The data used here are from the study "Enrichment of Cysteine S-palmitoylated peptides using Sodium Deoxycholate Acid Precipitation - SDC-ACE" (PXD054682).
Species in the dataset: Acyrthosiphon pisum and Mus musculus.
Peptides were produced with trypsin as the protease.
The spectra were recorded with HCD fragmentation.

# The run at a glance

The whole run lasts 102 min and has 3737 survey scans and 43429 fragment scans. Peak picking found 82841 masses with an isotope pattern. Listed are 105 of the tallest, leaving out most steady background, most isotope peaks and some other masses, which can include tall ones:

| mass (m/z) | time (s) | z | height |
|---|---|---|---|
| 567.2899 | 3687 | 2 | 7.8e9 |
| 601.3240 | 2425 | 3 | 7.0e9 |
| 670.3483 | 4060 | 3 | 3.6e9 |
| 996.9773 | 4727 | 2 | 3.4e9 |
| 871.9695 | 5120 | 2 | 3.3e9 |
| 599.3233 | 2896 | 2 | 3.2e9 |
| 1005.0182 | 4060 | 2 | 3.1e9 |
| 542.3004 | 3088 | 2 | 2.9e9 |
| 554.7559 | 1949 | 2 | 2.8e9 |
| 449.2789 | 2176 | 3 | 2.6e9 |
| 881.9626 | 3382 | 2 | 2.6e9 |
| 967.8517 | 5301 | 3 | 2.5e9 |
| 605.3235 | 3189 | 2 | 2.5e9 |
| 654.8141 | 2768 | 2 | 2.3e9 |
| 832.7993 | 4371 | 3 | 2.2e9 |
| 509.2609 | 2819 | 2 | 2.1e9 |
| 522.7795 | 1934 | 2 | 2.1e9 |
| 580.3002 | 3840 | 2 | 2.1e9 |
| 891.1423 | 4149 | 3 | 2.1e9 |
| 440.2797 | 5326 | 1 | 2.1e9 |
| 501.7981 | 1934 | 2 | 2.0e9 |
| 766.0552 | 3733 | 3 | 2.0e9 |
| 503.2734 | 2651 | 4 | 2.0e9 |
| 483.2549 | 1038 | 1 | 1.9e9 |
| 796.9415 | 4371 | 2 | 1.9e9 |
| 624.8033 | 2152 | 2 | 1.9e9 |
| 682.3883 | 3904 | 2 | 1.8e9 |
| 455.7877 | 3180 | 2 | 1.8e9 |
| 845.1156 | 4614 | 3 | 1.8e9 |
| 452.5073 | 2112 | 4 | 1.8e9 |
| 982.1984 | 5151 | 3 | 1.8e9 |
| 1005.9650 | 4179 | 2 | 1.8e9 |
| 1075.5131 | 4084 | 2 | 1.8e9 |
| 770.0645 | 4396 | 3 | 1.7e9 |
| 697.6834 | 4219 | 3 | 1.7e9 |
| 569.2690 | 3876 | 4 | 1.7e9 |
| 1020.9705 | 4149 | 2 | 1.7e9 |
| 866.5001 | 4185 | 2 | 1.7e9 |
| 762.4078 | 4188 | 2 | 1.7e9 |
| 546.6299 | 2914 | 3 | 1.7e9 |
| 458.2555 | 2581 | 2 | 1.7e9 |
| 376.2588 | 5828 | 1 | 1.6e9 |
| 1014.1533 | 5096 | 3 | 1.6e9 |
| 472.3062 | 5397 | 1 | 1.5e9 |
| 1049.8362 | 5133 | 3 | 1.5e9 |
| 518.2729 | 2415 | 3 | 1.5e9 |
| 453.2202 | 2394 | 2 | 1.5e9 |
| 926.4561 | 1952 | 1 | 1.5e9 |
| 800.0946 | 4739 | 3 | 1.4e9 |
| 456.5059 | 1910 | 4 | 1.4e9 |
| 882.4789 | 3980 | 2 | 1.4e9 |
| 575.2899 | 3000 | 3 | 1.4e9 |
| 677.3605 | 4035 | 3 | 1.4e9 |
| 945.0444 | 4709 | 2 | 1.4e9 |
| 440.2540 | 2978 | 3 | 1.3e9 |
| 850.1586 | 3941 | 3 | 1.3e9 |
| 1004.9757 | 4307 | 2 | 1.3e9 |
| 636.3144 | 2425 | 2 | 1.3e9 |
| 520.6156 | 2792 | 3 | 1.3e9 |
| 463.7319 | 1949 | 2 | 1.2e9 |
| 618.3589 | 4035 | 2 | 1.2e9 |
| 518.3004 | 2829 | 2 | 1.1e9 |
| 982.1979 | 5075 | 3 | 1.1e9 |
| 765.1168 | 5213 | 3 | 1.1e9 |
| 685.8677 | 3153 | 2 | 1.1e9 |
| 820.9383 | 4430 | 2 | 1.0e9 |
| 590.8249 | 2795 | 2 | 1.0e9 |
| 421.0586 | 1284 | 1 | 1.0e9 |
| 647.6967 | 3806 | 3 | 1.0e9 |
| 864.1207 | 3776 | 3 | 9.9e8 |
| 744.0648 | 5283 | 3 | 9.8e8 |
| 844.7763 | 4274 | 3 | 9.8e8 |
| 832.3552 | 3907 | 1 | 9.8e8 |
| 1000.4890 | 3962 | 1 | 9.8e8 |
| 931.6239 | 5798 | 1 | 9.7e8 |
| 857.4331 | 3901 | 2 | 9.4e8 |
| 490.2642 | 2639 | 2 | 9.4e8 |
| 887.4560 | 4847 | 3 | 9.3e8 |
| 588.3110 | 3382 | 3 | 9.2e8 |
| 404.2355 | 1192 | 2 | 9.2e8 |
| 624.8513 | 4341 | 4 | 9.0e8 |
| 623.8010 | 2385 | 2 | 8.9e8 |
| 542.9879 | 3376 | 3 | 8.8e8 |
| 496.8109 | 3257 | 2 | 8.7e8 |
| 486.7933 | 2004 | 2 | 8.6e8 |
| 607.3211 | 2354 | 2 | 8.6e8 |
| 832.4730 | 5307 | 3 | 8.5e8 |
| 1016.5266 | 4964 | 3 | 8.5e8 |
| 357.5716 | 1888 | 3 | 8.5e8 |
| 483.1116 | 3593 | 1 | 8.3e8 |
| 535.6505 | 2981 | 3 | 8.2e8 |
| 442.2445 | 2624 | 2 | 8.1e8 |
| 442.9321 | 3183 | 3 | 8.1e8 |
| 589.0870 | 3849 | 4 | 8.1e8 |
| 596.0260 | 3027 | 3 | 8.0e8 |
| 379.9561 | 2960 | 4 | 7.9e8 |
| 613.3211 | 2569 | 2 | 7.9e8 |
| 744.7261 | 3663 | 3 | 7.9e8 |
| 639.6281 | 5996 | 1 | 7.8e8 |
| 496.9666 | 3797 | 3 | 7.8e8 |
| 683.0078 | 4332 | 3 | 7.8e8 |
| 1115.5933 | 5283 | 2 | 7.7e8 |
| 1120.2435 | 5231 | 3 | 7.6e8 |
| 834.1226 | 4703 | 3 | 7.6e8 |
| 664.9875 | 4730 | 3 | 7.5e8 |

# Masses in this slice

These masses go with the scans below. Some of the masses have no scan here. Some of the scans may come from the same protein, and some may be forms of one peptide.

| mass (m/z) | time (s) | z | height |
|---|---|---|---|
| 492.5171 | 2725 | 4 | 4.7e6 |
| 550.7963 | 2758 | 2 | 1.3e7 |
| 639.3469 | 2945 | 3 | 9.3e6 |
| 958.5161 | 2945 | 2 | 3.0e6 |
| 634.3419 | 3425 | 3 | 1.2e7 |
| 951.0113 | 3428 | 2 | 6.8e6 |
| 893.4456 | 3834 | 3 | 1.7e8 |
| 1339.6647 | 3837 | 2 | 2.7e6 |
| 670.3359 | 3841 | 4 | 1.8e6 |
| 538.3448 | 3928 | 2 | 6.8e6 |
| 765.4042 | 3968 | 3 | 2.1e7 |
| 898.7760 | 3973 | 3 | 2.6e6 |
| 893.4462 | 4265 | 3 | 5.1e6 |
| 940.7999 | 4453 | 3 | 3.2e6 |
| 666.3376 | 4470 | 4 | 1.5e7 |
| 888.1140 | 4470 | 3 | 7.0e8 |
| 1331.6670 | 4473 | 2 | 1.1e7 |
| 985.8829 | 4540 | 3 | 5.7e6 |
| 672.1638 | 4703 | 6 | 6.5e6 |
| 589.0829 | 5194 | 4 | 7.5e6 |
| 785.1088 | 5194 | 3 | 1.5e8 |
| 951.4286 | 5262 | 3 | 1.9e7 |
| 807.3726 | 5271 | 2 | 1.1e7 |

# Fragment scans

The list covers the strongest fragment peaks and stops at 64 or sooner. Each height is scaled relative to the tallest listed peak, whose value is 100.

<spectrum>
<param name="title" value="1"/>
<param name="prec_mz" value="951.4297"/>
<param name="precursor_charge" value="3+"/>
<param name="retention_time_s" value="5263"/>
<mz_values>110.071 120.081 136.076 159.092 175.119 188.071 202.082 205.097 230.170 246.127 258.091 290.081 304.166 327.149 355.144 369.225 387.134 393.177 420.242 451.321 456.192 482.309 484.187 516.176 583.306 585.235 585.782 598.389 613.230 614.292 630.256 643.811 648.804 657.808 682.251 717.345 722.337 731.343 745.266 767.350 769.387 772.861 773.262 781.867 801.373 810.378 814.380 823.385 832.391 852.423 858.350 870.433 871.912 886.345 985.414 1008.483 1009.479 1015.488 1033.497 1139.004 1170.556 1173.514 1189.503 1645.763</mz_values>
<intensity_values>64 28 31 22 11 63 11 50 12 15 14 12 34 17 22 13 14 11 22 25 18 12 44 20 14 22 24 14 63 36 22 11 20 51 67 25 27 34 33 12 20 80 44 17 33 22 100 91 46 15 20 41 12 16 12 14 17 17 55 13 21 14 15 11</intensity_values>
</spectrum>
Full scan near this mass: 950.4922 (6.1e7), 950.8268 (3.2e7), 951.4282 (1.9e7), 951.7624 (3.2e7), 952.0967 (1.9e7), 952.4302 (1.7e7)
Candidate: [+304.2071]-DYWTYHGSFTTPPC[+57.0215]EEC[+57.0215]IVW
Est. probability: 99%
Not ruled out: none
From: Carbonic anhydrase 3 (Ca3, P16015)
Fragment ions: 110.07 [immonium H], 120.08 [immonium F], 136.08 [immonium Y], 159.09 [immonium W], 205.10 [y1], 258.09 [int(PC[+57.0215])], 290.08 [int(C[+57.0215]E)], 304.17 [y2], 355.14 [int(PPC[+57.0215])], 387.13 [int(PC[+57.0215]E)], 393.18 [int(GSFT)], 420.24 [b1], 456.19 [int(TPPC[+57.0215])], 484.19 [int(PPC[+57.0215]E)], 516.18 [int(PC[+57.0215]EE)], 583.31 [b2], 585.78 [b6^2], 613.23 [int(PPC[+57.0215]EE)], 614.29 [b7^2], 648.80 [b8-H2O^2], 657.81 [b8^2], 722.34 [b9-H2O^2], 731.34 [b9^2], 769.39 [b3], 772.86 [b10-H2O^2], 773.26 [int(PPC[+57.0215]EEC[+57.0215])], 781.87 [b10^2], 823.39 [b11-H2O^2], 832.39 [b11^2], 852.42 [b4-H2O], 870.43 [b4], 871.91 [b12-H2O^2], 1015.49 [b5-H2O], 1033.50 [b5], 1170.56 [b6], 1189.50 [y9], 1645.76 [b11-H2O]

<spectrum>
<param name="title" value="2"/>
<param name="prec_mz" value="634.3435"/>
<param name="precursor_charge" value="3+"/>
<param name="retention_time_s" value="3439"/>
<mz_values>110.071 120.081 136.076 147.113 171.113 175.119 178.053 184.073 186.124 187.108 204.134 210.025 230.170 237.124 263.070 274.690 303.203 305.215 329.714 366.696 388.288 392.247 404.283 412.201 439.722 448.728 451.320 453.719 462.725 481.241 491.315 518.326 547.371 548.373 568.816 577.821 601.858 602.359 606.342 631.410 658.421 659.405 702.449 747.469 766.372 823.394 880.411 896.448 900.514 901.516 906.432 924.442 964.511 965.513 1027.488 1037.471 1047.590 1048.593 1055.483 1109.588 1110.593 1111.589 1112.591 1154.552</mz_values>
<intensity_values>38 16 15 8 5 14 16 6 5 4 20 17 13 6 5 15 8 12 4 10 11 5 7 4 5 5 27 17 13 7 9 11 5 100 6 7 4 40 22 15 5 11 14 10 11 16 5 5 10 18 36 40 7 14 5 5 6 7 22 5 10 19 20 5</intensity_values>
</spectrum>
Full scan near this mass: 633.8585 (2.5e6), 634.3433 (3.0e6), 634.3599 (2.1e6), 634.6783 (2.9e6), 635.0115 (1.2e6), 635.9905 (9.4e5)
Candidate: [+304.2071]-SVN[+0.9840]C[+57.0215]GTMVAQPK[+304.2071]
Est. probability: 99%
Not ruled out: none
From: Septin (Septin7, E9Q1G8)
Fragment ions: 274.69 [y2^2], 305.22 [cleaved tag], 392.25 [b1], 451.32 [y1], 491.32 [b2], 548.37 [y2], 606.34 [b3], 658.42 [y3-H2O], 659.41 [y3-NH3], 747.47 [y4], 766.37 [b4], 823.39 [b5], 896.45 [a6], 906.43 [b6-H2O], 924.44 [b6], 1027.49 [a7], 1037.47 [b7-H2O], 1055.48 [b7], 1154.55 [b8]

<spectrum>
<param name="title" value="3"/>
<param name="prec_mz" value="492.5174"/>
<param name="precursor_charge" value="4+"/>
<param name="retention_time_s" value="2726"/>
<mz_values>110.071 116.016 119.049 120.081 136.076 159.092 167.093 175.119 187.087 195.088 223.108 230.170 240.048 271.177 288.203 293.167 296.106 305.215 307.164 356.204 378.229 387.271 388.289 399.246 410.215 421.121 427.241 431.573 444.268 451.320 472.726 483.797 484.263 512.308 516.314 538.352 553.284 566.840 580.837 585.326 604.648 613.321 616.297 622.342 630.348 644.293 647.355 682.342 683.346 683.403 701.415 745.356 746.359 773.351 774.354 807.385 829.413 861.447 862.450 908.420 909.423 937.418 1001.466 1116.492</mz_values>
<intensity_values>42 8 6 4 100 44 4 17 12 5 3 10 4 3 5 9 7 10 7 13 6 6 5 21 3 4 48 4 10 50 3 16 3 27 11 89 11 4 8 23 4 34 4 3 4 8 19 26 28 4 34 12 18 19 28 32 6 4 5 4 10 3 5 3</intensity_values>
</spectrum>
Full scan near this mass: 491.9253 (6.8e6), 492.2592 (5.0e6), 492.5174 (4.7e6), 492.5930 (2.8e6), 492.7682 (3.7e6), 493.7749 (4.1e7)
Candidate: [+304.2071]-NK[+304.2071]DGHC[+57.0215]MEVIR
Est. probability: 99%
Not ruled out: none
From: Zinc-regulated GTPase metalloprotein activator 1 (Zng1, Q8VEH6)
Fragment ions: 110.07 [immonium H], 175.12 [y1], 271.18 [y2-NH3], 288.20 [y2], 305.22 [cleaved tag], 387.27 [y3], 472.73 [y7^2], 483.80 [b3^2], 512.31 [b4^2], 516.31 [y4], 580.84 [b5^2], 647.36 [y5], 807.39 [y6], 1001.47 [y8], 1116.49 [y9]

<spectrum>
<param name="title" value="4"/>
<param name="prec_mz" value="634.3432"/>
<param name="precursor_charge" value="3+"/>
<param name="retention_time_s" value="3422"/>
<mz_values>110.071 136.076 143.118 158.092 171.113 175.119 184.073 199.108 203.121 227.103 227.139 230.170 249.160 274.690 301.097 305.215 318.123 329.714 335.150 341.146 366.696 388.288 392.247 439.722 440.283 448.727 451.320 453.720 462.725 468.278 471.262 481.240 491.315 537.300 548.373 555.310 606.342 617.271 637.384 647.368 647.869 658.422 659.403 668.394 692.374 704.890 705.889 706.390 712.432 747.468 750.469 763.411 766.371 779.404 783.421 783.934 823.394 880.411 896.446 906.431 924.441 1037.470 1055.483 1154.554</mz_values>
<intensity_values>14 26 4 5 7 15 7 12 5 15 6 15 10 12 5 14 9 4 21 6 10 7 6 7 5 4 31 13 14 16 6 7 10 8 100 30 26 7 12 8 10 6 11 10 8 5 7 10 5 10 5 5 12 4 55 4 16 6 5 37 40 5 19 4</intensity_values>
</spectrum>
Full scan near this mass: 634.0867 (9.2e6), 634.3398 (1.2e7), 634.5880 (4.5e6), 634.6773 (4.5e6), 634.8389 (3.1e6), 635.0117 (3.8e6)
Same precursor as scan 2 and at about the same time. The peaks in common include that scan's b5, b6, b7, b8, y1, y2, y2^2 and y4.
Candidate: [+304.2071]-SVN[+0.9840]C[+57.0215]GTMVAQPK[+304.2071]
Est. probability: 99%
Not ruled out: none
From: Septin (Septin7, E9Q1G8)
Fragment ions: 143.12 [int(VA-CO)], 171.11 [int(VA)], 274.69 [y2^2], 305.22 [cleaved tag], 392.25 [b1], 451.32 [y1], 491.32 [b2], 548.37 [y2], 606.34 [b3], 658.42 [y3-H2O], 659.40 [y3-NH3], 747.47 [y4], 766.37 [b4], 823.39 [b5], 896.45 [a6], 906.43 [b6-H2O], 924.44 [b6], 1037.47 [b7-H2O], 1055.48 [b7], 1154.55 [b8]

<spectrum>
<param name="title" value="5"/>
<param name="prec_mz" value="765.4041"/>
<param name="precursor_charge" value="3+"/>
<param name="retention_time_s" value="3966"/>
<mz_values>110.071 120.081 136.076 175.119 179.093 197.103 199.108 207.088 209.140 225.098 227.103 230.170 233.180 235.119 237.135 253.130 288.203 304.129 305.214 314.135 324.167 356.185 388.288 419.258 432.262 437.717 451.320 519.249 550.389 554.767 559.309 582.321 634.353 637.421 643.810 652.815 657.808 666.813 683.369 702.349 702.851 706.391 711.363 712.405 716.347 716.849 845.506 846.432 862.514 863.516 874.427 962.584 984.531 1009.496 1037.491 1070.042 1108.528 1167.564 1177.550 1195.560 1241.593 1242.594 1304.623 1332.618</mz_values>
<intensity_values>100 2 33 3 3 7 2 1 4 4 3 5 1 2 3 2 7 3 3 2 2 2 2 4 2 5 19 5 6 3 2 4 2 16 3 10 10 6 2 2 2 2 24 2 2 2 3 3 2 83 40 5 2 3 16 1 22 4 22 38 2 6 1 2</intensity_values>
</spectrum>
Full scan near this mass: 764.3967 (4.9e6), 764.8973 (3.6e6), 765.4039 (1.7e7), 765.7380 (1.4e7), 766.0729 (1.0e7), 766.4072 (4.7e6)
Candidate: [+304.2071]-NYEYYASHVPESVK[+304.2071]
Est. probability: 99%
Not ruled out: none
From: 3'(2'),5'-bisphosphate nucleotidase 1 (Bpnt1, Q9Z0S1)
Fragment ions: 110.07 [immonium H], 136.08 [immonium Y], 197.10 [int(SH-CO)], 199.11 [int(PE-CO)], 207.09 [int(SH-H2O)], 209.14 [int(HV-CO)], 225.10 [int(SH)], 227.10 [int(PE)], 237.14 [int(HV)], 305.21 [cleaved tag], 314.14 [int(PES)], 324.17 [int(SHV)], 419.26 [b1], 432.26 [y5^2], 451.32 [y1], 550.39 [y2], 582.32 [b2], 637.42 [y3], 657.81 [b8-H2O^2], 666.81 [b8^2], 683.37 [a3], 711.36 [b3], 716.35 [b9^2], 716.85 [b9^2 isotope], 845.51 [y5-H2O], 846.43 [a4], 863.52 [y5], 874.43 [b4], 962.58 [y6], 1009.50 [a5], 1037.49 [b5], 1108.53 [b6], 1167.56 [a7], 1177.55 [b7-H2O], 1195.56 [b7], 1304.62 [a8], 1332.62 [b8]

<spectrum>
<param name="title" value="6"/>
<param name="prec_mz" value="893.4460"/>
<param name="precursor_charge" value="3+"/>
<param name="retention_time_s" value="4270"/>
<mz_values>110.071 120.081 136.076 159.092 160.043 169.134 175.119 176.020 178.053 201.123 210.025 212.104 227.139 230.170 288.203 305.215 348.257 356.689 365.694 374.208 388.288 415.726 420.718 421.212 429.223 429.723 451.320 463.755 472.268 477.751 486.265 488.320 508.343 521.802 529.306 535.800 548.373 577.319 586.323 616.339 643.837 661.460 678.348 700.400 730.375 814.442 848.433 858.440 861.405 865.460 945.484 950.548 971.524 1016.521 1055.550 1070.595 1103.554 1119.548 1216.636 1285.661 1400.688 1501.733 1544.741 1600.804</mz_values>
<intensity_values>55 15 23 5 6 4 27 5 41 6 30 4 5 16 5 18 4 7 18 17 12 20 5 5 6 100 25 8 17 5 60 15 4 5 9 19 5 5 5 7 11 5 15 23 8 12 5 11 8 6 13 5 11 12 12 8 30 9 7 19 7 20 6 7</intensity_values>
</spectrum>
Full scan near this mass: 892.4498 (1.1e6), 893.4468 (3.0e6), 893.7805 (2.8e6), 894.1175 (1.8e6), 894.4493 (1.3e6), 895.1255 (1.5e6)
Candidate: [+304.2071]-SHSNQLVTDC[+57.0215]ISAM[+15.9949]NPDTVLR
Est. probability: 99%
Not ruled out: none
From: 3'(2'),5'-bisphosphate nucleotidase 1 (Bpnt1, Q9Z0S1)
Fragment ions: 110.07 [immonium H], 175.12 [y1], 201.12 [int(VT)], 212.10 [int(NP)], 288.20 [y2], 305.22 [cleaved tag], 356.69 [b4-H2O^2], 365.69 [b4^2], 420.72 [b5-H2O^2], 421.21 [b5-NH3^2], 429.72 [b5^2], 477.75 [b6-NH3^2], 486.27 [b6^2], 488.32 [y4], 529.31 [b2], 535.80 [b7^2], 577.32 [b8-H2O^2], 586.32 [b8^2], 616.34 [b3], 643.84 [b9^2], 700.40 [y6], 730.38 [b4], 814.44 [y7], 858.44 [b5], 971.52 [b6], 1055.55 [y10-CH4SO], 1070.60 [b7], 1119.55 [y10], 1544.74 [y14-CH4SO]

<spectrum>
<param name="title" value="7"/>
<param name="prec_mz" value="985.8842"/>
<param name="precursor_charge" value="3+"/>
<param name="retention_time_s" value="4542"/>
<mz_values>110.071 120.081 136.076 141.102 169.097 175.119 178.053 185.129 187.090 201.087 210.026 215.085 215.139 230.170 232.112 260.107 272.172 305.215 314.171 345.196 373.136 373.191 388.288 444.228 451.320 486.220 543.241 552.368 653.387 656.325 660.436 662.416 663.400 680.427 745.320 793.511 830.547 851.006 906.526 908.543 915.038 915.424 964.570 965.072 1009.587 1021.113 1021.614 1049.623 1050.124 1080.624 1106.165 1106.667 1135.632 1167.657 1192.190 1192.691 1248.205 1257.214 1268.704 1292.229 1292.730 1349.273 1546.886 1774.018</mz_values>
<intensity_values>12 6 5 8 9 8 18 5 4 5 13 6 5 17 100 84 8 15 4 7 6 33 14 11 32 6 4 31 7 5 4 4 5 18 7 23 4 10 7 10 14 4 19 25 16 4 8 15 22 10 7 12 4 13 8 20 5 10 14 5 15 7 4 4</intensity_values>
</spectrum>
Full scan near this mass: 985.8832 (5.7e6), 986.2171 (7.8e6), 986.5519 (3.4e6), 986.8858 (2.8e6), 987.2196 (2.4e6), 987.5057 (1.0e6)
Candidate: C[+57.0215]VIAEGDLGIVQK[+304.2071]TSATDLQTK[+304.2071]
Est. probability: 99%
Not ruled out: none
From: 3'(2'),5'-bisphosphate nucleotidase 1 (Bpnt1, Q9Z0S1)
Fragment ions: 185.13 [int(IA)], 201.09 [int(AE)], 232.11 [a2], 260.11 [b2], 305.22 [cleaved tag], 314.17 [int(IAE)], 345.20 [a3], 373.14 [int(AEGD)], 373.19 [b3], 444.23 [b4], 451.32 [y1], 552.37 [y2], 660.44 [int(VQK[+304.2071])], 662.42 [y3-H2O], 663.40 [y3-NH3], 680.43 [y3], 745.32 [b7], 793.51 [y4], 851.01 [y10^2], 906.53 [y11-NH3^2], 908.54 [y5], 915.04 [y11^2], 915.42 [b9], 964.57 [y12^2], 965.07 [y12^2 isotope], 1009.59 [y6], 1021.11 [y13^2], 1021.61 [y13^2 isotope], 1049.62 [y14^2], 1050.12 [y14^2 isotope], 1080.62 [y7], 1106.17 [y15^2], 1106.67 [y15^2 isotope], 1167.66 [y8], 1192.19 [y17^2], 1192.69 [y17^2 isotope], 1248.21 [y18-NH3^2], 1268.70 [y9], 1292.23 [y19^2], 1292.73 [y19^2 isotope]

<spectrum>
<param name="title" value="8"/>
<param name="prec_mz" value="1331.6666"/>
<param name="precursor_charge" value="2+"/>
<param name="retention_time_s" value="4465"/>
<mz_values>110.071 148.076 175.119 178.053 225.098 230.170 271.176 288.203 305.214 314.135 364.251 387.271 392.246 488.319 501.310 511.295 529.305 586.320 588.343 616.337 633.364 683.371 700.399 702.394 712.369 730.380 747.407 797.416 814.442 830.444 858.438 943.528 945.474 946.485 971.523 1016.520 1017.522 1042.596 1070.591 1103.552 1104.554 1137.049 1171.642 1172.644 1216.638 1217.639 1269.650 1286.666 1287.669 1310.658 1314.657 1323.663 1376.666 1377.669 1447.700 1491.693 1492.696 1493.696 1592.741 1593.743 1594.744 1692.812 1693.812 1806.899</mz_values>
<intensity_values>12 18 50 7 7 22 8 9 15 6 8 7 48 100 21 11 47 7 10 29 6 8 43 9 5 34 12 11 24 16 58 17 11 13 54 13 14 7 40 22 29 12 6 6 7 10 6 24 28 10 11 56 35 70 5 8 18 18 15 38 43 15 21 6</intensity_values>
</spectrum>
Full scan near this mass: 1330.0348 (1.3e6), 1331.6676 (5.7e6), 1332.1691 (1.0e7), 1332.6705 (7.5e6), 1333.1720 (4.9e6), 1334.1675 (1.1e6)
Relative to scan 6, the neutral mass is about 16.00 Da lighter. Shared peaks include scan 6's b5, b6, b7, y1, y2, y4, y6 and y7. Shifted by that mass: scan 6's y10 to 1103.55.
Candidate: [+304.2071]-SHSNQLVTDC[+57.0215]ISAMNPDTVLR
Est. probability: 99%
Not ruled out: none
From: 3'(2'),5'-bisphosphate nucleotidase 1 (Bpnt1, Q9Z0S1)
Fragment ions: 110.07 [immonium H], 175.12 [y1], 225.10 [int(HS)], 271.18 [y2-NH3], 288.20 [y2], 305.21 [cleaved tag], 314.14 [int(PDT)], 364.25 [a1], 387.27 [y3], 392.25 [b1], 488.32 [y4], 501.31 [a2], 511.30 [b2-H2O], 529.31 [b2], 586.32 [y5-NH3], 588.34 [a3], 616.34 [b3], 683.37 [y6-NH3], 700.40 [y6], 712.37 [b4-H2O], 730.38 [b4], 797.42 [y7-NH3], 814.44 [y7], 830.44 [a5], 858.44 [b5], 943.53 [a6], 945.47 [y8], 946.49 [y8 isotope], 971.52 [b6], 1016.52 [y9], 1017.52 [y9 isotope], 1042.60 [a7], 1070.59 [b7], 1103.55 [y10], 1104.55 [y10 isotope], 1171.64 [b8], 1172.64 [b8 isotope], 1216.64 [y11], 1217.64 [y11 isotope], 1269.65 [b9-NH3], 1286.67 [b9], 1287.67 [b9 isotope], 1376.67 [y12], 1491.69 [y13], 1592.74 [y14]

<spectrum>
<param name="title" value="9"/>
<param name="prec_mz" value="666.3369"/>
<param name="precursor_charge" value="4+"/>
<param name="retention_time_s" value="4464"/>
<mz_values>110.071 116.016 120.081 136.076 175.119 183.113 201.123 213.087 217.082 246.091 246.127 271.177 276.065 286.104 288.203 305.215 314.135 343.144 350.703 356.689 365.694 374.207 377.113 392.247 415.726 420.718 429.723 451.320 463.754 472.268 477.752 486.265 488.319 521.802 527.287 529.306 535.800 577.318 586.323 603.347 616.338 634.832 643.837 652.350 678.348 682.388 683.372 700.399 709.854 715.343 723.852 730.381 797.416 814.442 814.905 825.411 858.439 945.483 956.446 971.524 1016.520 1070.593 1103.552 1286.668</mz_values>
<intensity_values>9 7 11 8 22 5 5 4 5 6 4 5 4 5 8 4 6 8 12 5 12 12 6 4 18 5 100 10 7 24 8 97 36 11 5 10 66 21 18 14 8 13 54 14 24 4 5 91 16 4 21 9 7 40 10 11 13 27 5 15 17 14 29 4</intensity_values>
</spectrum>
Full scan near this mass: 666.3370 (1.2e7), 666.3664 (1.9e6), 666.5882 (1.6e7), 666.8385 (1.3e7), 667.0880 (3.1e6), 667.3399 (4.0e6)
The same neutral mass as scan 8, at another charge and at about the same time. The peaks in common include that scan's y1, y2, y4, y6, y7, y8, y9 and y10.
Candidate: [+304.2071]-SHSNQLVTDC[+57.0215]ISAMNPDTVLR
Est. probability: 99%
Not ruled out: none
From: 3'(2'),5'-bisphosphate nucleotidase 1 (Bpnt1, Q9Z0S1)
Fragment ions: 110.07 [immonium H], 175.12 [y1], 183.11 [int(VT-H2O)], 201.12 [int(VT)], 213.09 [int(PD)], 217.08 [int(TD)], 246.09 [int(MN)], 271.18 [y2-NH3], 276.07 [int(DC[+57.0215])], 288.20 [y2], 305.22 [cleaved tag], 314.14 [int(PDT)], 343.14 [int(MNP)], 350.70 [y6^2], 356.69 [b4-H2O^2], 365.69 [b4^2], 377.11 [int(TDC[+57.0215])], 392.25 [b1], 420.72 [b5-H2O^2], 429.72 [b5^2], 477.75 [b6-NH3^2], 486.27 [b6^2], 488.32 [y4], 527.29 [b7-NH3^2], 529.31 [b2], 535.80 [b7^2], 577.32 [b8-H2O^2], 586.32 [b8^2], 603.35 [y5], 616.34 [b3], 634.83 [b9-H2O^2], 643.84 [b9^2], 682.39 [y6-H2O], 683.37 [y6-NH3], 700.40 [y6], 715.34 [b10-NH3^2], 723.85 [b10^2], 730.38 [b4], 797.42 [y7-NH3], 814.44 [y7], 814.91 [b12-H2O^2], 858.44 [b5], 945.48 [y8], 971.52 [b6], 1016.52 [y9], 1070.59 [b7], 1103.55 [y10], 1286.67 [b9]

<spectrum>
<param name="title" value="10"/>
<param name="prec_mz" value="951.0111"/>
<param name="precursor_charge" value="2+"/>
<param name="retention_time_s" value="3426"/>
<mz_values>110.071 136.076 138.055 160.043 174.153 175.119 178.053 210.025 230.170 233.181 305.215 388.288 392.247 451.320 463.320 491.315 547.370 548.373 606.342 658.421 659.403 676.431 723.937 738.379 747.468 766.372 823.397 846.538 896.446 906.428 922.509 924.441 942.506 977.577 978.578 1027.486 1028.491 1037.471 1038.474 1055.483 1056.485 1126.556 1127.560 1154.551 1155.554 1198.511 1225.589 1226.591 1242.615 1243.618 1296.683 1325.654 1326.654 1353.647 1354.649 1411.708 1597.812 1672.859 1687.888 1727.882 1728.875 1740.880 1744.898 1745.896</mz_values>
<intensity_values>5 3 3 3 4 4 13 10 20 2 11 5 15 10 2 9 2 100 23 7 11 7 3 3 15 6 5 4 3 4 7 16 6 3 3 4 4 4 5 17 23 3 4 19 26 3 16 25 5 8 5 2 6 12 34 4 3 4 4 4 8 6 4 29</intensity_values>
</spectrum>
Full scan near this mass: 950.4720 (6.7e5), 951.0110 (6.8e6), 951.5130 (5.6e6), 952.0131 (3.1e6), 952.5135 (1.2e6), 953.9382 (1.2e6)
The same neutral mass as scan 4, at another charge and at about the same time. Shared peaks include that scan's b4, b5, b6, b7, b8, y1, y2 and y4.
Candidate: [+304.2071]-SVN[+0.9840]C[+57.0215]GTMVAQPK[+304.2071]
Est. probability: 99%
Not ruled out: none
From: Septin (Septin7, E9Q1G8)
Fragment ions: 305.22 [cleaved tag], 392.25 [b1], 451.32 [y1], 463.32 [a2], 491.32 [b2], 548.37 [y2], 606.34 [b3], 658.42 [y3-H2O], 659.40 [y3-NH3], 676.43 [y3], 738.38 [a4], 747.47 [y4], 766.37 [b4], 823.40 [b5], 846.54 [y5], 896.45 [a6], 906.43 [b6-H2O], 924.44 [b6], 977.58 [y6], 978.58 [y6 isotope], 1027.49 [a7], 1028.49 [a7 isotope], 1037.47 [b7-H2O], 1038.47 [b7-H2O isotope], 1055.48 [b7], 1126.56 [a8], 1127.56 [a8 isotope], 1154.55 [b8], 1155.55 [b8 isotope], 1225.59 [b9], 1325.65 [a10], 1353.65 [b10]

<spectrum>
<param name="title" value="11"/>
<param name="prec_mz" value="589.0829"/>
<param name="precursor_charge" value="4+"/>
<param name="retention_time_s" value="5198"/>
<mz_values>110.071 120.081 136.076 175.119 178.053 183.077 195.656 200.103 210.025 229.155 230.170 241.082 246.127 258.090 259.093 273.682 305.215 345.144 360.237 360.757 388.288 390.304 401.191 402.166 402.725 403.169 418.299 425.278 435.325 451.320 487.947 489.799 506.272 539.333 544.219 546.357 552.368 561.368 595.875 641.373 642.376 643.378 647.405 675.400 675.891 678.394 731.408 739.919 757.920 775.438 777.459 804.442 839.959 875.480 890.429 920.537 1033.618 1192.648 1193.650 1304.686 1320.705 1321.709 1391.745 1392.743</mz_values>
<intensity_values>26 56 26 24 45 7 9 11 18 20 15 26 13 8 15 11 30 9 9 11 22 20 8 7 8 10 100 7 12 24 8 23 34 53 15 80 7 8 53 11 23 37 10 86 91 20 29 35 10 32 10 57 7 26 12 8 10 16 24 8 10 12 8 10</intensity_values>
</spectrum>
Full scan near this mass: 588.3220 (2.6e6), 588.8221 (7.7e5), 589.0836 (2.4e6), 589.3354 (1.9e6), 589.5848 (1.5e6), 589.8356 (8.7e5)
Candidate: [+304.2071]-IQEEAQC[+57.0215]LVEELRK[+304.2071]
Est. probability: 99%
Not ruled out: none
From: Cytochrome P450 2B10 (Cyp2b10, P12791)
Fragment ions: 200.10 [int(AQ)], 241.08 [int(EE-H2O)], 259.09 [int(EE)], 305.22 [cleaved tag], 360.76 [y3^2], 390.30 [a1], 418.30 [b1], 425.28 [y4^2], 451.32 [y1], 489.80 [y5^2], 539.33 [y6^2], 546.36 [b2], 595.88 [y7^2], 647.41 [a3], 675.40 [b3], 675.89 [y8^2], 731.41 [y9-NH3^2], 739.92 [y9^2], 775.44 [y10^2], 804.44 [b4], 839.96 [y11^2], 875.48 [b5]

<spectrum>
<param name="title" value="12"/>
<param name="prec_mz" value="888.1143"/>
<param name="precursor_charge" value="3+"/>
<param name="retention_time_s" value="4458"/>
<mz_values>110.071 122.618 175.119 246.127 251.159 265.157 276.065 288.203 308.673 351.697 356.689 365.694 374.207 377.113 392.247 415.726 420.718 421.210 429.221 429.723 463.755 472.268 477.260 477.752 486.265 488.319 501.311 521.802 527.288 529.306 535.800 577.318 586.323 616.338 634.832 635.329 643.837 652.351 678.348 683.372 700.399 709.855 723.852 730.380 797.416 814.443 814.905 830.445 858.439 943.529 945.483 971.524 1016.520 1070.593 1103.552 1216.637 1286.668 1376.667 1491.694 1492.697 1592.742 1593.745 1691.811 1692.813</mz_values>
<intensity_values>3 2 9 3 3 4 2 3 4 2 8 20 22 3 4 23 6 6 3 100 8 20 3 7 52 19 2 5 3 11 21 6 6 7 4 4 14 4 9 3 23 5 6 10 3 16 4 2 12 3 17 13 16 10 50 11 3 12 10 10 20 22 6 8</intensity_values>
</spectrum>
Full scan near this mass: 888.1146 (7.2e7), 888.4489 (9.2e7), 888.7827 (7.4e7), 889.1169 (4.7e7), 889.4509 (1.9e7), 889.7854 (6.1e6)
Same neutral mass as scan 8, at another charge and at about the same time. Shared peaks include scan 8's y7, y8, y9, y10, y11, y12, y13 and y14.
Candidate: [+304.2071]-SHSNQLVTDC[+57.0215]ISAMNPDTVLR
Est. probability: 99%
Not ruled out: none
From: 3'(2'),5'-bisphosphate nucleotidase 1 (Bpnt1, Q9Z0S1)
Fragment ions: 110.07 [immonium H], 175.12 [y1], 265.16 [b2^2], 276.07 [int(DC[+57.0215])], 288.20 [y2], 308.67 [b3^2], 356.69 [b4-H2O^2], 365.69 [b4^2], 377.11 [int(TDC[+57.0215])], 392.25 [b1], 420.72 [b5-H2O^2], 421.21 [b5-NH3^2], 429.72 [b5^2], 477.26 [b6-H2O^2], 477.75 [b6-NH3^2], 486.27 [b6^2], 488.32 [y4], 501.31 [a2], 527.29 [b7-NH3^2], 529.31 [b2], 535.80 [b7^2], 577.32 [b8-H2O^2], 586.32 [b8^2], 616.34 [b3], 634.83 [b9-H2O^2], 635.33 [b9-NH3^2], 643.84 [b9^2], 683.37 [y6-NH3], 700.40 [y6], 723.85 [b10^2], 730.38 [b4], 797.42 [y7-NH3], 814.44 [y7], 814.91 [b12-H2O^2], 830.45 [a5], 858.44 [b5], 943.53 [a6], 945.48 [y8], 971.52 [b6], 1016.52 [y9], 1070.59 [b7], 1103.55 [y10], 1216.64 [y11], 1286.67 [b9], 1376.67 [y12], 1491.69 [y13], 1492.70 [y13 isotope], 1592.74 [y14], 1593.75 [y14 isotope], 1691.81 [y15], 1692.81 [y15 isotope]

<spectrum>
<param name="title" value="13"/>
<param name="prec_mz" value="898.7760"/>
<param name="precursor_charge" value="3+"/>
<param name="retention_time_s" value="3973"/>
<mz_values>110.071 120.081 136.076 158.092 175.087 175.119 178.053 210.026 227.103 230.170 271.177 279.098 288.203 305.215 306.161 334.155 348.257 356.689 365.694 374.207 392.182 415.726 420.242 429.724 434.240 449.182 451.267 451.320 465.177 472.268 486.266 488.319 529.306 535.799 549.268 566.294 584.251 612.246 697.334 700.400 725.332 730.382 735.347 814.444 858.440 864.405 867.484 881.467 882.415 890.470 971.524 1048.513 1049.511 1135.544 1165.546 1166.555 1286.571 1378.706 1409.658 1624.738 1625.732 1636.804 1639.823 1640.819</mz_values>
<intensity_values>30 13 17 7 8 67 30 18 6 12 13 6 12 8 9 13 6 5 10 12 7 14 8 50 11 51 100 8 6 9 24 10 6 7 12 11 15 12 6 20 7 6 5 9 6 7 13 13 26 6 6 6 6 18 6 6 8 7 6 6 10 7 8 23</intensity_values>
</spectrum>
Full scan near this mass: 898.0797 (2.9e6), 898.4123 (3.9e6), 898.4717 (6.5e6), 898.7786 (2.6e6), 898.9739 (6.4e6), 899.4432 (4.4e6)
Compared with scan 12, this peptide measures about 31.99 Da heavier. Shared peaks include scan 12's b6, b6^2, b7^2, y1, y2, y4, y6 and y7. Moved by the same mass: that scan's y9 to 1048.51, y10 to 1135.54, y14 to 1624.74.
Candidate: [+304.2071]-SHSNQLVTDC[+57.0215]ISAM[+31.9898]NPDTVLR
Est. probability: 90%
Not ruled out: none
From: 3'(2'),5'-bisphosphate nucleotidase 1 (Bpnt1, Q9Z0S1)
Fragment ions: 110.07 [immonium H], 158.09 [y1-NH3], 175.12 [y1], 271.18 [y2-NH3], 288.20 [y2], 305.22 [cleaved tag], 356.69 [b4-H2O^2], 365.69 [b4^2], 429.72 [b5^2], 486.27 [b6^2], 488.32 [y4], 529.31 [b2], 535.80 [b7^2], 700.40 [y6], 730.38 [b4], 814.44 [y7], 858.44 [b5], 971.52 [b6], 1048.51 [y9], 1049.51 [y9 isotope], 1135.54 [y10], 1624.74 [y14], 1625.73 [y14 isotope]

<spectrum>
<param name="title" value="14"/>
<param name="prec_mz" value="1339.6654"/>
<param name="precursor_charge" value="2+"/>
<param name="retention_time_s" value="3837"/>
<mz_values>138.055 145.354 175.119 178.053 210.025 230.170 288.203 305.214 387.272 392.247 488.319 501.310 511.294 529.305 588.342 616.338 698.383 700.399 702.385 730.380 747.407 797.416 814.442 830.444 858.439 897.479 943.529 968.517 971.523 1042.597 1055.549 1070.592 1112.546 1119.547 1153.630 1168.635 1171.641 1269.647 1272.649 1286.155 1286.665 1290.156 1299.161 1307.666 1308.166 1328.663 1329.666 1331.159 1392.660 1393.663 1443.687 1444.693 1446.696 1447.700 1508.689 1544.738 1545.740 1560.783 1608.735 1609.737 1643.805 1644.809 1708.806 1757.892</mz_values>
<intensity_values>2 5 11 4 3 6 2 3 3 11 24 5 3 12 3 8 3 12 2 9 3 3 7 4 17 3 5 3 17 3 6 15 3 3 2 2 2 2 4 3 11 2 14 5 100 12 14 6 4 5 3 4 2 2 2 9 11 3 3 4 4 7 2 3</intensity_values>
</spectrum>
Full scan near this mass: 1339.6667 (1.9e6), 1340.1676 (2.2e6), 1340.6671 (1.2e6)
Same neutral mass as scan 6, in a different charge state, but 7 min earlier. The peaks in common include scan 6's b6, b7, y1, y2, y4, y6, y7 and y10.
Candidate: [+304.2071]-SHSNQLVTDC[+57.0215]ISAM[+15.9949]NPDTVLR
Est. probability: 99%
Not ruled out: none
From: 3'(2'),5'-bisphosphate nucleotidase 1 (Bpnt1, Q9Z0S1)
Fragment ions: 175.12 [y1], 288.20 [y2], 305.21 [cleaved tag], 387.27 [y3], 392.25 [b1], 488.32 [y4], 501.31 [a2], 511.29 [b2-H2O], 529.31 [b2], 588.34 [a3], 616.34 [b3], 700.40 [y6], 702.39 [a4], 730.38 [b4], 797.42 [y7-NH3], 814.44 [y7], 830.44 [a5], 858.44 [b5], 897.48 [y8-CH4SO], 943.53 [a6], 968.52 [y9-CH4SO], 971.52 [b6], 1042.60 [a7], 1055.55 [y10-CH4SO], 1070.59 [b7], 1119.55 [y10], 1153.63 [b8-H2O], 1168.64 [y11-CH4SO], 1171.64 [b8], 1269.65 [b9-NH3], 1286.67 [b9], 1307.67 [prec-CH4SO^2], 1328.66 [y12-CH4SO], 1329.67 [y12-CH4SO isotope], 1331.16 [prec-NH3^2], 1392.66 [y12], 1393.66 [y12 isotope], 1443.69 [y13-CH4SO], 1444.69 [y13-CH4SO isotope], 1446.70 [b10], 1447.70 [b10 isotope], 1544.74 [y14-CH4SO], 1545.74 [y14-CH4SO isotope], 1608.74 [y14], 1609.74 [y14 isotope], 1643.81 [y15-CH4SO], 1644.81 [y15-CH4SO isotope]

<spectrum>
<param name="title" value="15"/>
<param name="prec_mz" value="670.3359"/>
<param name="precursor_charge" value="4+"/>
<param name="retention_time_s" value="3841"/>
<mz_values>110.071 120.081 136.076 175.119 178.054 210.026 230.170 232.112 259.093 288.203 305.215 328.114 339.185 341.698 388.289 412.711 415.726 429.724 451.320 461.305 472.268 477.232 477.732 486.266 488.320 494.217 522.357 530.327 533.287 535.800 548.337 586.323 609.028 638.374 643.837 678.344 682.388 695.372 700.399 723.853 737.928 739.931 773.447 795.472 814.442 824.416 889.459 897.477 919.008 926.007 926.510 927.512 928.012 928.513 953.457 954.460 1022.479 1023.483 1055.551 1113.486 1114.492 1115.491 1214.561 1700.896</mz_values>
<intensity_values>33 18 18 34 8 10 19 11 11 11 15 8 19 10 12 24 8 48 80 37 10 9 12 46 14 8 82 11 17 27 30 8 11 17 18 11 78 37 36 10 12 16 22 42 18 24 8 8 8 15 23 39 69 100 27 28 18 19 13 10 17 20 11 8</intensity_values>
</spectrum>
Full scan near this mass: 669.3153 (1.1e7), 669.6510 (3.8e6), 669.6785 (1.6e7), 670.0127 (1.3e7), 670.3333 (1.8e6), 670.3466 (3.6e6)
The same neutral mass as scan 6, in a different charge state, but 7 min earlier. Recurring here: that scan's b7^2, b8^2, b9^2, y1, y2, y4, y6 and y7.
Candidate: [+304.2071]-SHSNQLVTDC[+57.0215]ISAM[+15.9949]NPDTVLR
Est. probability: 99%
Not ruled out: none
From: 3'(2'),5'-bisphosphate nucleotidase 1 (Bpnt1, Q9Z0S1)
Fragment ions: 110.07 [immonium H], 175.12 [y1], 288.20 [y2], 305.22 [cleaved tag], 341.70 [y6-H2O^2], 429.72 [b5^2], 486.27 [b6^2], 488.32 [y4], 535.80 [b7^2], 586.32 [b8^2], 643.84 [b9^2], 682.39 [y6-H2O], 700.40 [y6], 723.85 [b10^2], 814.44 [y7], 897.48 [y8-CH4SO], 1023.48 [y18-NH3^2], 1055.55 [y10-CH4SO]
Apparently also in the isolation window: [+304.2071]-GVSM[+15.9949]EEC[+57.0215]VLC[+57.0215]AK[+304.2071], 3+, precursor 669.68. Ions: 451.32 [y1], 461.31 [b2], 522.36 [y2], 548.34 [b3], 695.37 [b4], 795.47 [y4], 824.42 [b5], 953.46 [b6], 1113.49 [b7]

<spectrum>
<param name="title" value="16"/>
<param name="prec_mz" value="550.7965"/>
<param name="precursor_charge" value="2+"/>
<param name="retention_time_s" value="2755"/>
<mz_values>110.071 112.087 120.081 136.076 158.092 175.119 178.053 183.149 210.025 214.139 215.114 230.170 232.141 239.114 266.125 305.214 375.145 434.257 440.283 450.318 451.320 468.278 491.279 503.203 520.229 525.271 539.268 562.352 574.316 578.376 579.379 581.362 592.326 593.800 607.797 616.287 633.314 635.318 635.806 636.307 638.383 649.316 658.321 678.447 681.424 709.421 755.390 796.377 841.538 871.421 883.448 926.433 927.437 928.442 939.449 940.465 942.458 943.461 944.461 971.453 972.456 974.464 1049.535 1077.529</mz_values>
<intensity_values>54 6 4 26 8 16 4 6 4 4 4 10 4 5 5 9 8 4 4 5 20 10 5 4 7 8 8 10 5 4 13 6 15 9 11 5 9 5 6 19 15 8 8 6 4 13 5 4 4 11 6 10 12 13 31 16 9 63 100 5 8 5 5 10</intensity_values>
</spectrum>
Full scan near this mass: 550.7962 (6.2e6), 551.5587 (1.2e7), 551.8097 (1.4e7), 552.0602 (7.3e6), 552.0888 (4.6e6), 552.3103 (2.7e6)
Candidate: [+304.2071]-YLGAC[+57.0215]GR
Est. probability: 99%
Not ruled out: none
From: Divergent protein kinase domain 2A (Dipk2a, Q3USZ8)
Fragment ions: 112.09 [immonium R-NH3], 136.08 [immonium Y], 158.09 [y1-NH3], 175.12 [y1], 215.11 [y2-NH3], 232.14 [y2], 305.21 [cleaved tag], 375.15 [y3-NH3], 440.28 [a1], 468.28 [b1], 503.20 [y5-NH3], 520.23 [y5], 581.36 [b2], 616.29 [y6-NH3], 633.31 [y6], 638.38 [b3], 681.42 [a4], 709.42 [b4]
Apparently also in the isolation window: [+304.2071]-EGTYQGHHTPIVQK[+304.2071], 4+, precursor 551.56. Ions: 451.32 [y1], 491.28 [b2], 579.38 [y2], 592.33 [b3], 678.45 [y3], 755.39 [b4], 883.45 [b5], 940.47 [b6], 1077.53 [b7]

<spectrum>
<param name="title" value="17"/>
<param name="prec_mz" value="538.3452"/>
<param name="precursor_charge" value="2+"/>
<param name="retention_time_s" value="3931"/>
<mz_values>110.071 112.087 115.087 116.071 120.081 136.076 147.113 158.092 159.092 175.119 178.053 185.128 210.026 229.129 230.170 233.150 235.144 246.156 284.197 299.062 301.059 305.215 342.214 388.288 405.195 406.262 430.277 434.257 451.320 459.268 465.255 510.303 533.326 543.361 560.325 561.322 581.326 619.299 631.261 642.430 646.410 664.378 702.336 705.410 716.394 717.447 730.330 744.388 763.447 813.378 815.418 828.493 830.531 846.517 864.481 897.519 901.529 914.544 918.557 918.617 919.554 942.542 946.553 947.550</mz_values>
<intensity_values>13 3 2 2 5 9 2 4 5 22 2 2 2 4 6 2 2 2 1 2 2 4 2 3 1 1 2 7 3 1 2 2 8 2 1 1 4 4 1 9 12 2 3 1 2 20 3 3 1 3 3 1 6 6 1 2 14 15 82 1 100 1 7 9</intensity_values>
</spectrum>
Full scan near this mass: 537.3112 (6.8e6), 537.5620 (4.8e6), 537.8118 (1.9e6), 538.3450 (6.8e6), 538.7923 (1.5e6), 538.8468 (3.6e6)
Candidate: [+304.2071]-EVLALAR
Est. probability: 90%
Not ruled out: none
From: L-gulonolactone oxidase (Gulo, P58710)
Fragment ions: 112.09 [immonium R-NH3], 158.09 [y1-NH3], 175.12 [y1], 229.13 [y2-NH3], 246.16 [y2], 284.20 [int(VLA)], 305.22 [cleaved tag], 342.21 [y3-NH3], 406.26 [a1], 430.28 [y4], 434.26 [b1], 533.33 [b2], 543.36 [y5], 642.43 [y6], 646.41 [b3], 717.45 [b4], 830.53 [b5]

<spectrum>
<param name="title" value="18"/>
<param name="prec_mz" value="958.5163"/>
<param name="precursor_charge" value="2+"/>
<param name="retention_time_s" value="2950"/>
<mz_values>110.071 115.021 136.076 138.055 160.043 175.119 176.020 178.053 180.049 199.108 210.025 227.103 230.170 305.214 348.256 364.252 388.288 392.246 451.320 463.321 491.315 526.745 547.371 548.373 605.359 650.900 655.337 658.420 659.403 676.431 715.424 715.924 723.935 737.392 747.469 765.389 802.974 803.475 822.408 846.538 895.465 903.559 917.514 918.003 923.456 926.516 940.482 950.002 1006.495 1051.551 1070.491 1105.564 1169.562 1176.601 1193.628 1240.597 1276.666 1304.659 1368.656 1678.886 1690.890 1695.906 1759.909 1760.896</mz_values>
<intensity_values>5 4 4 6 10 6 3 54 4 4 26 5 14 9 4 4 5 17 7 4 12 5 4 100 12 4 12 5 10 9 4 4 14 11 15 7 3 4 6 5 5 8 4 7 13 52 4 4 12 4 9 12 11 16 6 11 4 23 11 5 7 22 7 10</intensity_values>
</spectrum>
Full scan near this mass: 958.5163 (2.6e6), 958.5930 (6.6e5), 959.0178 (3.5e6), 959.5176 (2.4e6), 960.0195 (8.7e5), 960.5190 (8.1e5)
Relative to scan 2, this peptide measures about 15.01 Da heavier. Recurring here: that scan's b1, b2, y1, y2 and y4. Moved by the same mass: scan 2's b7 to 1070.49, b8 to 1169.56.
Candidate: [+304.2071]-SVNC[+57.0215]GTM[+15.9949]VAQPK[+304.2071]
Est. probability: 99%
Not ruled out: none
From: Septin (Septin7, E9Q1G8)
Fragment ions: 305.21 [cleaved tag], 364.25 [a1], 392.25 [b1], 451.32 [y1], 463.32 [a2], 491.32 [b2], 548.37 [y2], 605.36 [b3], 658.42 [y3-H2O], 659.40 [y3-NH3], 676.43 [y3], 737.39 [a4], 747.47 [y4], 765.39 [b4], 822.41 [b5], 846.54 [y5], 895.47 [a6], 923.46 [b6], 926.52 [prec-CH4SO^2], 950.00 [prec-NH3^2], 1006.50 [b7-CH4SO], 1070.49 [b7], 1105.56 [b8-CH4SO], 1169.56 [b8], 1176.60 [b9-CH4SO], 1240.60 [b9], 1304.66 [b10-CH4SO], 1368.66 [b10]

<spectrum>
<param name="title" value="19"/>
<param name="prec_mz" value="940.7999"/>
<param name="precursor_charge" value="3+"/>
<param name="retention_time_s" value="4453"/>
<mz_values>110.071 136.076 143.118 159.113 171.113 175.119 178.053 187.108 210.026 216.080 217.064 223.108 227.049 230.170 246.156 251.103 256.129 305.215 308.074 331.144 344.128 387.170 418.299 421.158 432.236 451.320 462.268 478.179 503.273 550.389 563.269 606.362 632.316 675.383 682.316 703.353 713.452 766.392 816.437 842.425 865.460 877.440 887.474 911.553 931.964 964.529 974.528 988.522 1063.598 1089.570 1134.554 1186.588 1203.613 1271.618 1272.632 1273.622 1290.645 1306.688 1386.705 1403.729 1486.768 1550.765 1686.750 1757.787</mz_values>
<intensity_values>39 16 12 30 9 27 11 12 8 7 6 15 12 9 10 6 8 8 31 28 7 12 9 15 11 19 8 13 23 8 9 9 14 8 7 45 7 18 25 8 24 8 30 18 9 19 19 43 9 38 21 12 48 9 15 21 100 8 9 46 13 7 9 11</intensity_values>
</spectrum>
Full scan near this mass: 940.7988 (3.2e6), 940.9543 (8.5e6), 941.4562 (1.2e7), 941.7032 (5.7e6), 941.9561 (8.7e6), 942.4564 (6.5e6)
Candidate: [+304.2071]-LGMC[+57.0215]VVVAGNDEHC[+57.0215]GQEVVSSIR
Est. probability: 99%
Not ruled out: none
From: Polyprenol dehydrogenase (Dhrsx, A0ABJ3HKQ2)
Fragment ions: 110.07 [immonium H], 175.12 [y1], 305.22 [cleaved tag], 418.30 [b1], 462.27 [y4], 606.36 [b3], 766.39 [b4], 865.46 [b5], 964.53 [b6], 974.53 [y9], 1063.60 [b7], 1134.55 [y10], 1271.62 [y11], 1686.75 [y15], 1757.79 [y16]

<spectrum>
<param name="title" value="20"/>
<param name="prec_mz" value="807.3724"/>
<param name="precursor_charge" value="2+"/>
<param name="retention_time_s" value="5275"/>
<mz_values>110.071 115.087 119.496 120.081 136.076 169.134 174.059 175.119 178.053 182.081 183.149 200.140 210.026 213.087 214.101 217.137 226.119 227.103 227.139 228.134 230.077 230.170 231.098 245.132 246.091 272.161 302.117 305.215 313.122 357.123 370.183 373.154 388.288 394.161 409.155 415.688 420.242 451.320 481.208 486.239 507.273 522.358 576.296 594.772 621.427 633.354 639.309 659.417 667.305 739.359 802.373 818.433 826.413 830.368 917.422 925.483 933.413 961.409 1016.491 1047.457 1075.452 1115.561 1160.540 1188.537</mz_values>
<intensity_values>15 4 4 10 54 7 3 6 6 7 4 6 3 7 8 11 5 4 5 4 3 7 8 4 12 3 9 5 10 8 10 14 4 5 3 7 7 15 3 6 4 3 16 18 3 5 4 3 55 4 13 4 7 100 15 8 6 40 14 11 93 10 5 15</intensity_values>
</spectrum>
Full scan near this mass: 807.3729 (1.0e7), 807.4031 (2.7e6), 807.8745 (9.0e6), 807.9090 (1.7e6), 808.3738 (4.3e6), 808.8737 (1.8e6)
Candidate: [+304.2071]-DSC[+57.0215]YMNIIMY
Est. probability: 99%
Not ruled out: none
From: L-gulonolactone oxidase (Gulo, P58710)
Fragment ions: 136.08 [immonium Y], 182.08 [y1], 200.14 [int(NI-CO)], 217.14 [int(IM-CO)], 228.13 [int(NI)], 245.13 [int(IM)], 246.09 [int(MN)], 305.22 [cleaved tag], 313.12 [y2], 409.16 [int(YMN)], 420.24 [b1], 507.27 [b2], 639.31 [a3], 667.31 [b3], 802.37 [a4], 830.37 [b4], 933.41 [a5], 961.41 [b5], 1047.46 [a6], 1075.45 [b6], 1160.54 [a7], 1188.54 [b7]

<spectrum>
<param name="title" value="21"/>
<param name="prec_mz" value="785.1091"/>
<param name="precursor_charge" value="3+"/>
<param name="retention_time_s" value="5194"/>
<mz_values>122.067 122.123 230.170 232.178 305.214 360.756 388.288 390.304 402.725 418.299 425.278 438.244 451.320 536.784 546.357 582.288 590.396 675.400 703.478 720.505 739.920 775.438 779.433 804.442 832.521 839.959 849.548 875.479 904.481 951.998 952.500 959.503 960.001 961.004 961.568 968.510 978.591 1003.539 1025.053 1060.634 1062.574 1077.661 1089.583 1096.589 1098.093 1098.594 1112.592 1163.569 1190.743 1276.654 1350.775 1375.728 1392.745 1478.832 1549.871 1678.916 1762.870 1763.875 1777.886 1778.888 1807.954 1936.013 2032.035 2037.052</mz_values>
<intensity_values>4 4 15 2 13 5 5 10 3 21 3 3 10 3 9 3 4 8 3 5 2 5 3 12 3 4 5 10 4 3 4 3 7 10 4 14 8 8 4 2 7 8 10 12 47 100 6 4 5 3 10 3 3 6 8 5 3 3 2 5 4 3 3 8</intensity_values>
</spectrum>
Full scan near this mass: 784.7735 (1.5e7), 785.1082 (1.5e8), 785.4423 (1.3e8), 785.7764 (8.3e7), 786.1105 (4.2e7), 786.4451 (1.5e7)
Same neutral mass as scan 11, at another charge and at about the same time. The peaks in common include that scan's b4, b5, y1, y3^2, y4^2, y9^2, y10^2 and y11^2.
Candidate: [+304.2071]-IQEEAQC[+57.0215]LVEELRK[+304.2071]
Est. probability: 99%
Not ruled out: none
From: Cytochrome P450 2B10 (Cyp2b10, P12791)
Fragment ions: 305.21 [cleaved tag], 360.76 [y3^2], 390.30 [a1], 418.30 [b1], 425.28 [y4^2], 451.32 [y1], 546.36 [b2], 590.40 [y2-NH3], 675.40 [b3], 703.48 [y3-NH3], 720.51 [y3], 739.92 [y9^2], 775.44 [y10^2], 779.43 [prec-NH3^3], 804.44 [b4], 832.52 [y4-NH3], 839.96 [y11^2], 849.55 [y4], 875.48 [b5], 904.48 [y12^2], 952.00 [b13^2], 952.50 [b13^2 isotope], 959.50 [y13-H2O^2], 960.00 [y13-NH3^2], 961.57 [y5-NH3], 968.51 [y13^2], 978.59 [y5], 1003.54 [b6], 1060.63 [y6-NH3], 1077.66 [y6], 1163.57 [b7], 1190.74 [y7], 1276.65 [b8], 1350.78 [y8], 1375.73 [b9], 1478.83 [y9], 1549.87 [y10], 1678.92 [y11], 1807.95 [y12], 1936.01 [y13]

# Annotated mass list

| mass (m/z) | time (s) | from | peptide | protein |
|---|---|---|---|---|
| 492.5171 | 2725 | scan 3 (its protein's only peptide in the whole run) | [+304.2071]-NK[+304.2071]DGHC[+57.0215]MEVIR | Zng1 (rests on one peptide) |
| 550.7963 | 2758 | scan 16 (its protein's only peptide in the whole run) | [+304.2071]-YLGAC[+57.0215]GR | Dipk2a (rests on one peptide) |
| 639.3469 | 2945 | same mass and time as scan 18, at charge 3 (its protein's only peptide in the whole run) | [+304.2071]-SVNC[+57.0215]GTM[+15.9949]VAQPK[+304.2071] | Septin7 (rests on one peptide) |
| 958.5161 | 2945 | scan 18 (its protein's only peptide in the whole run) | [+304.2071]-SVNC[+57.0215]GTM[+15.9949]VAQPK[+304.2071] | Septin7 (rests on one peptide) |
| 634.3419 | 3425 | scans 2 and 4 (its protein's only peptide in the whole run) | [+304.2071]-SVN[+0.9840]C[+57.0215]GTMVAQPK[+304.2071] | Septin7 (rests on one peptide) |
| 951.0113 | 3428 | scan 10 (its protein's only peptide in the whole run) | [+304.2071]-SVN[+0.9840]C[+57.0215]GTMVAQPK[+304.2071] | Septin7 (rests on one peptide) |
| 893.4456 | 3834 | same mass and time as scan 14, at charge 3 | [+304.2071]-SHSNQLVTDC[+57.0215]ISAM[+15.9949]NPDTVLR | Bpnt1 |
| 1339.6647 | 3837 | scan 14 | [+304.2071]-SHSNQLVTDC[+57.0215]ISAM[+15.9949]NPDTVLR | Bpnt1 |
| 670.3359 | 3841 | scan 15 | [+304.2071]-SHSNQLVTDC[+57.0215]ISAM[+15.9949]NPDTVLR | Bpnt1 |
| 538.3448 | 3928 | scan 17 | [+304.2071]-EVLALAR | Gulo |
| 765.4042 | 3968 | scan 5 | [+304.2071]-NYEYYASHVPESVK[+304.2071] | Bpnt1 |
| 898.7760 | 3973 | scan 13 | [+304.2071]-SHSNQLVTDC[+57.0215]ISAM[+31.9898]NPDTVLR | Bpnt1 |
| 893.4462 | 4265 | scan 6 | [+304.2071]-SHSNQLVTDC[+57.0215]ISAM[+15.9949]NPDTVLR | Bpnt1 |
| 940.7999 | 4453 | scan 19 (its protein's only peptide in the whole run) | [+304.2071]-LGMC[+57.0215]VVVAGNDEHC[+57.0215]GQEVVSSIR | Dhrsx (rests on one peptide) |
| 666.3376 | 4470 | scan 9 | [+304.2071]-SHSNQLVTDC[+57.0215]ISAMNPDTVLR | Bpnt1 |
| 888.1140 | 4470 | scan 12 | [+304.2071]-SHSNQLVTDC[+57.0215]ISAMNPDTVLR | Bpnt1 |
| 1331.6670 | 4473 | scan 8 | [+304.2071]-SHSNQLVTDC[+57.0215]ISAMNPDTVLR | Bpnt1 |
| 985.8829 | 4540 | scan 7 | C[+57.0215]VIAEGDLGIVQK[+304.2071]TSATDLQTK[+304.2071] | Bpnt1 |
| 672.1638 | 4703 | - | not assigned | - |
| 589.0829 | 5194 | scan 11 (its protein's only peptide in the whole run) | [+304.2071]-IQEEAQC[+57.0215]LVEELRK[+304.2071] | Cyp2b10 (rests on one peptide) |
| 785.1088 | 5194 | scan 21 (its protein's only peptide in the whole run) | [+304.2071]-IQEEAQC[+57.0215]LVEELRK[+304.2071] | Cyp2b10 (rests on one peptide) |
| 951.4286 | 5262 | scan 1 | [+304.2071]-DYWTYHGSFTTPPC[+57.0215]EEC[+57.0215]IVW | Ca3 |
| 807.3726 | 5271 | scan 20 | [+304.2071]-DSC[+57.0215]YMNIIMY | Gulo |

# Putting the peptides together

- Scans 5, 6, 7, 8, 9, 12, 13, 14 and 15: 3 peptides of 3'(2'),5'-bisphosphate nucleotidase 1 (Bpnt1, Q9Z0S1). These scans cover residues 28-49, 197-217 and 290-303 of its 308 residues.
- Scans 17 and 20: 2 peptides of L-gulonolactone oxidase (Gulo, P58710). These scans cover residues 35-41 and 358-367 of its 440 residues.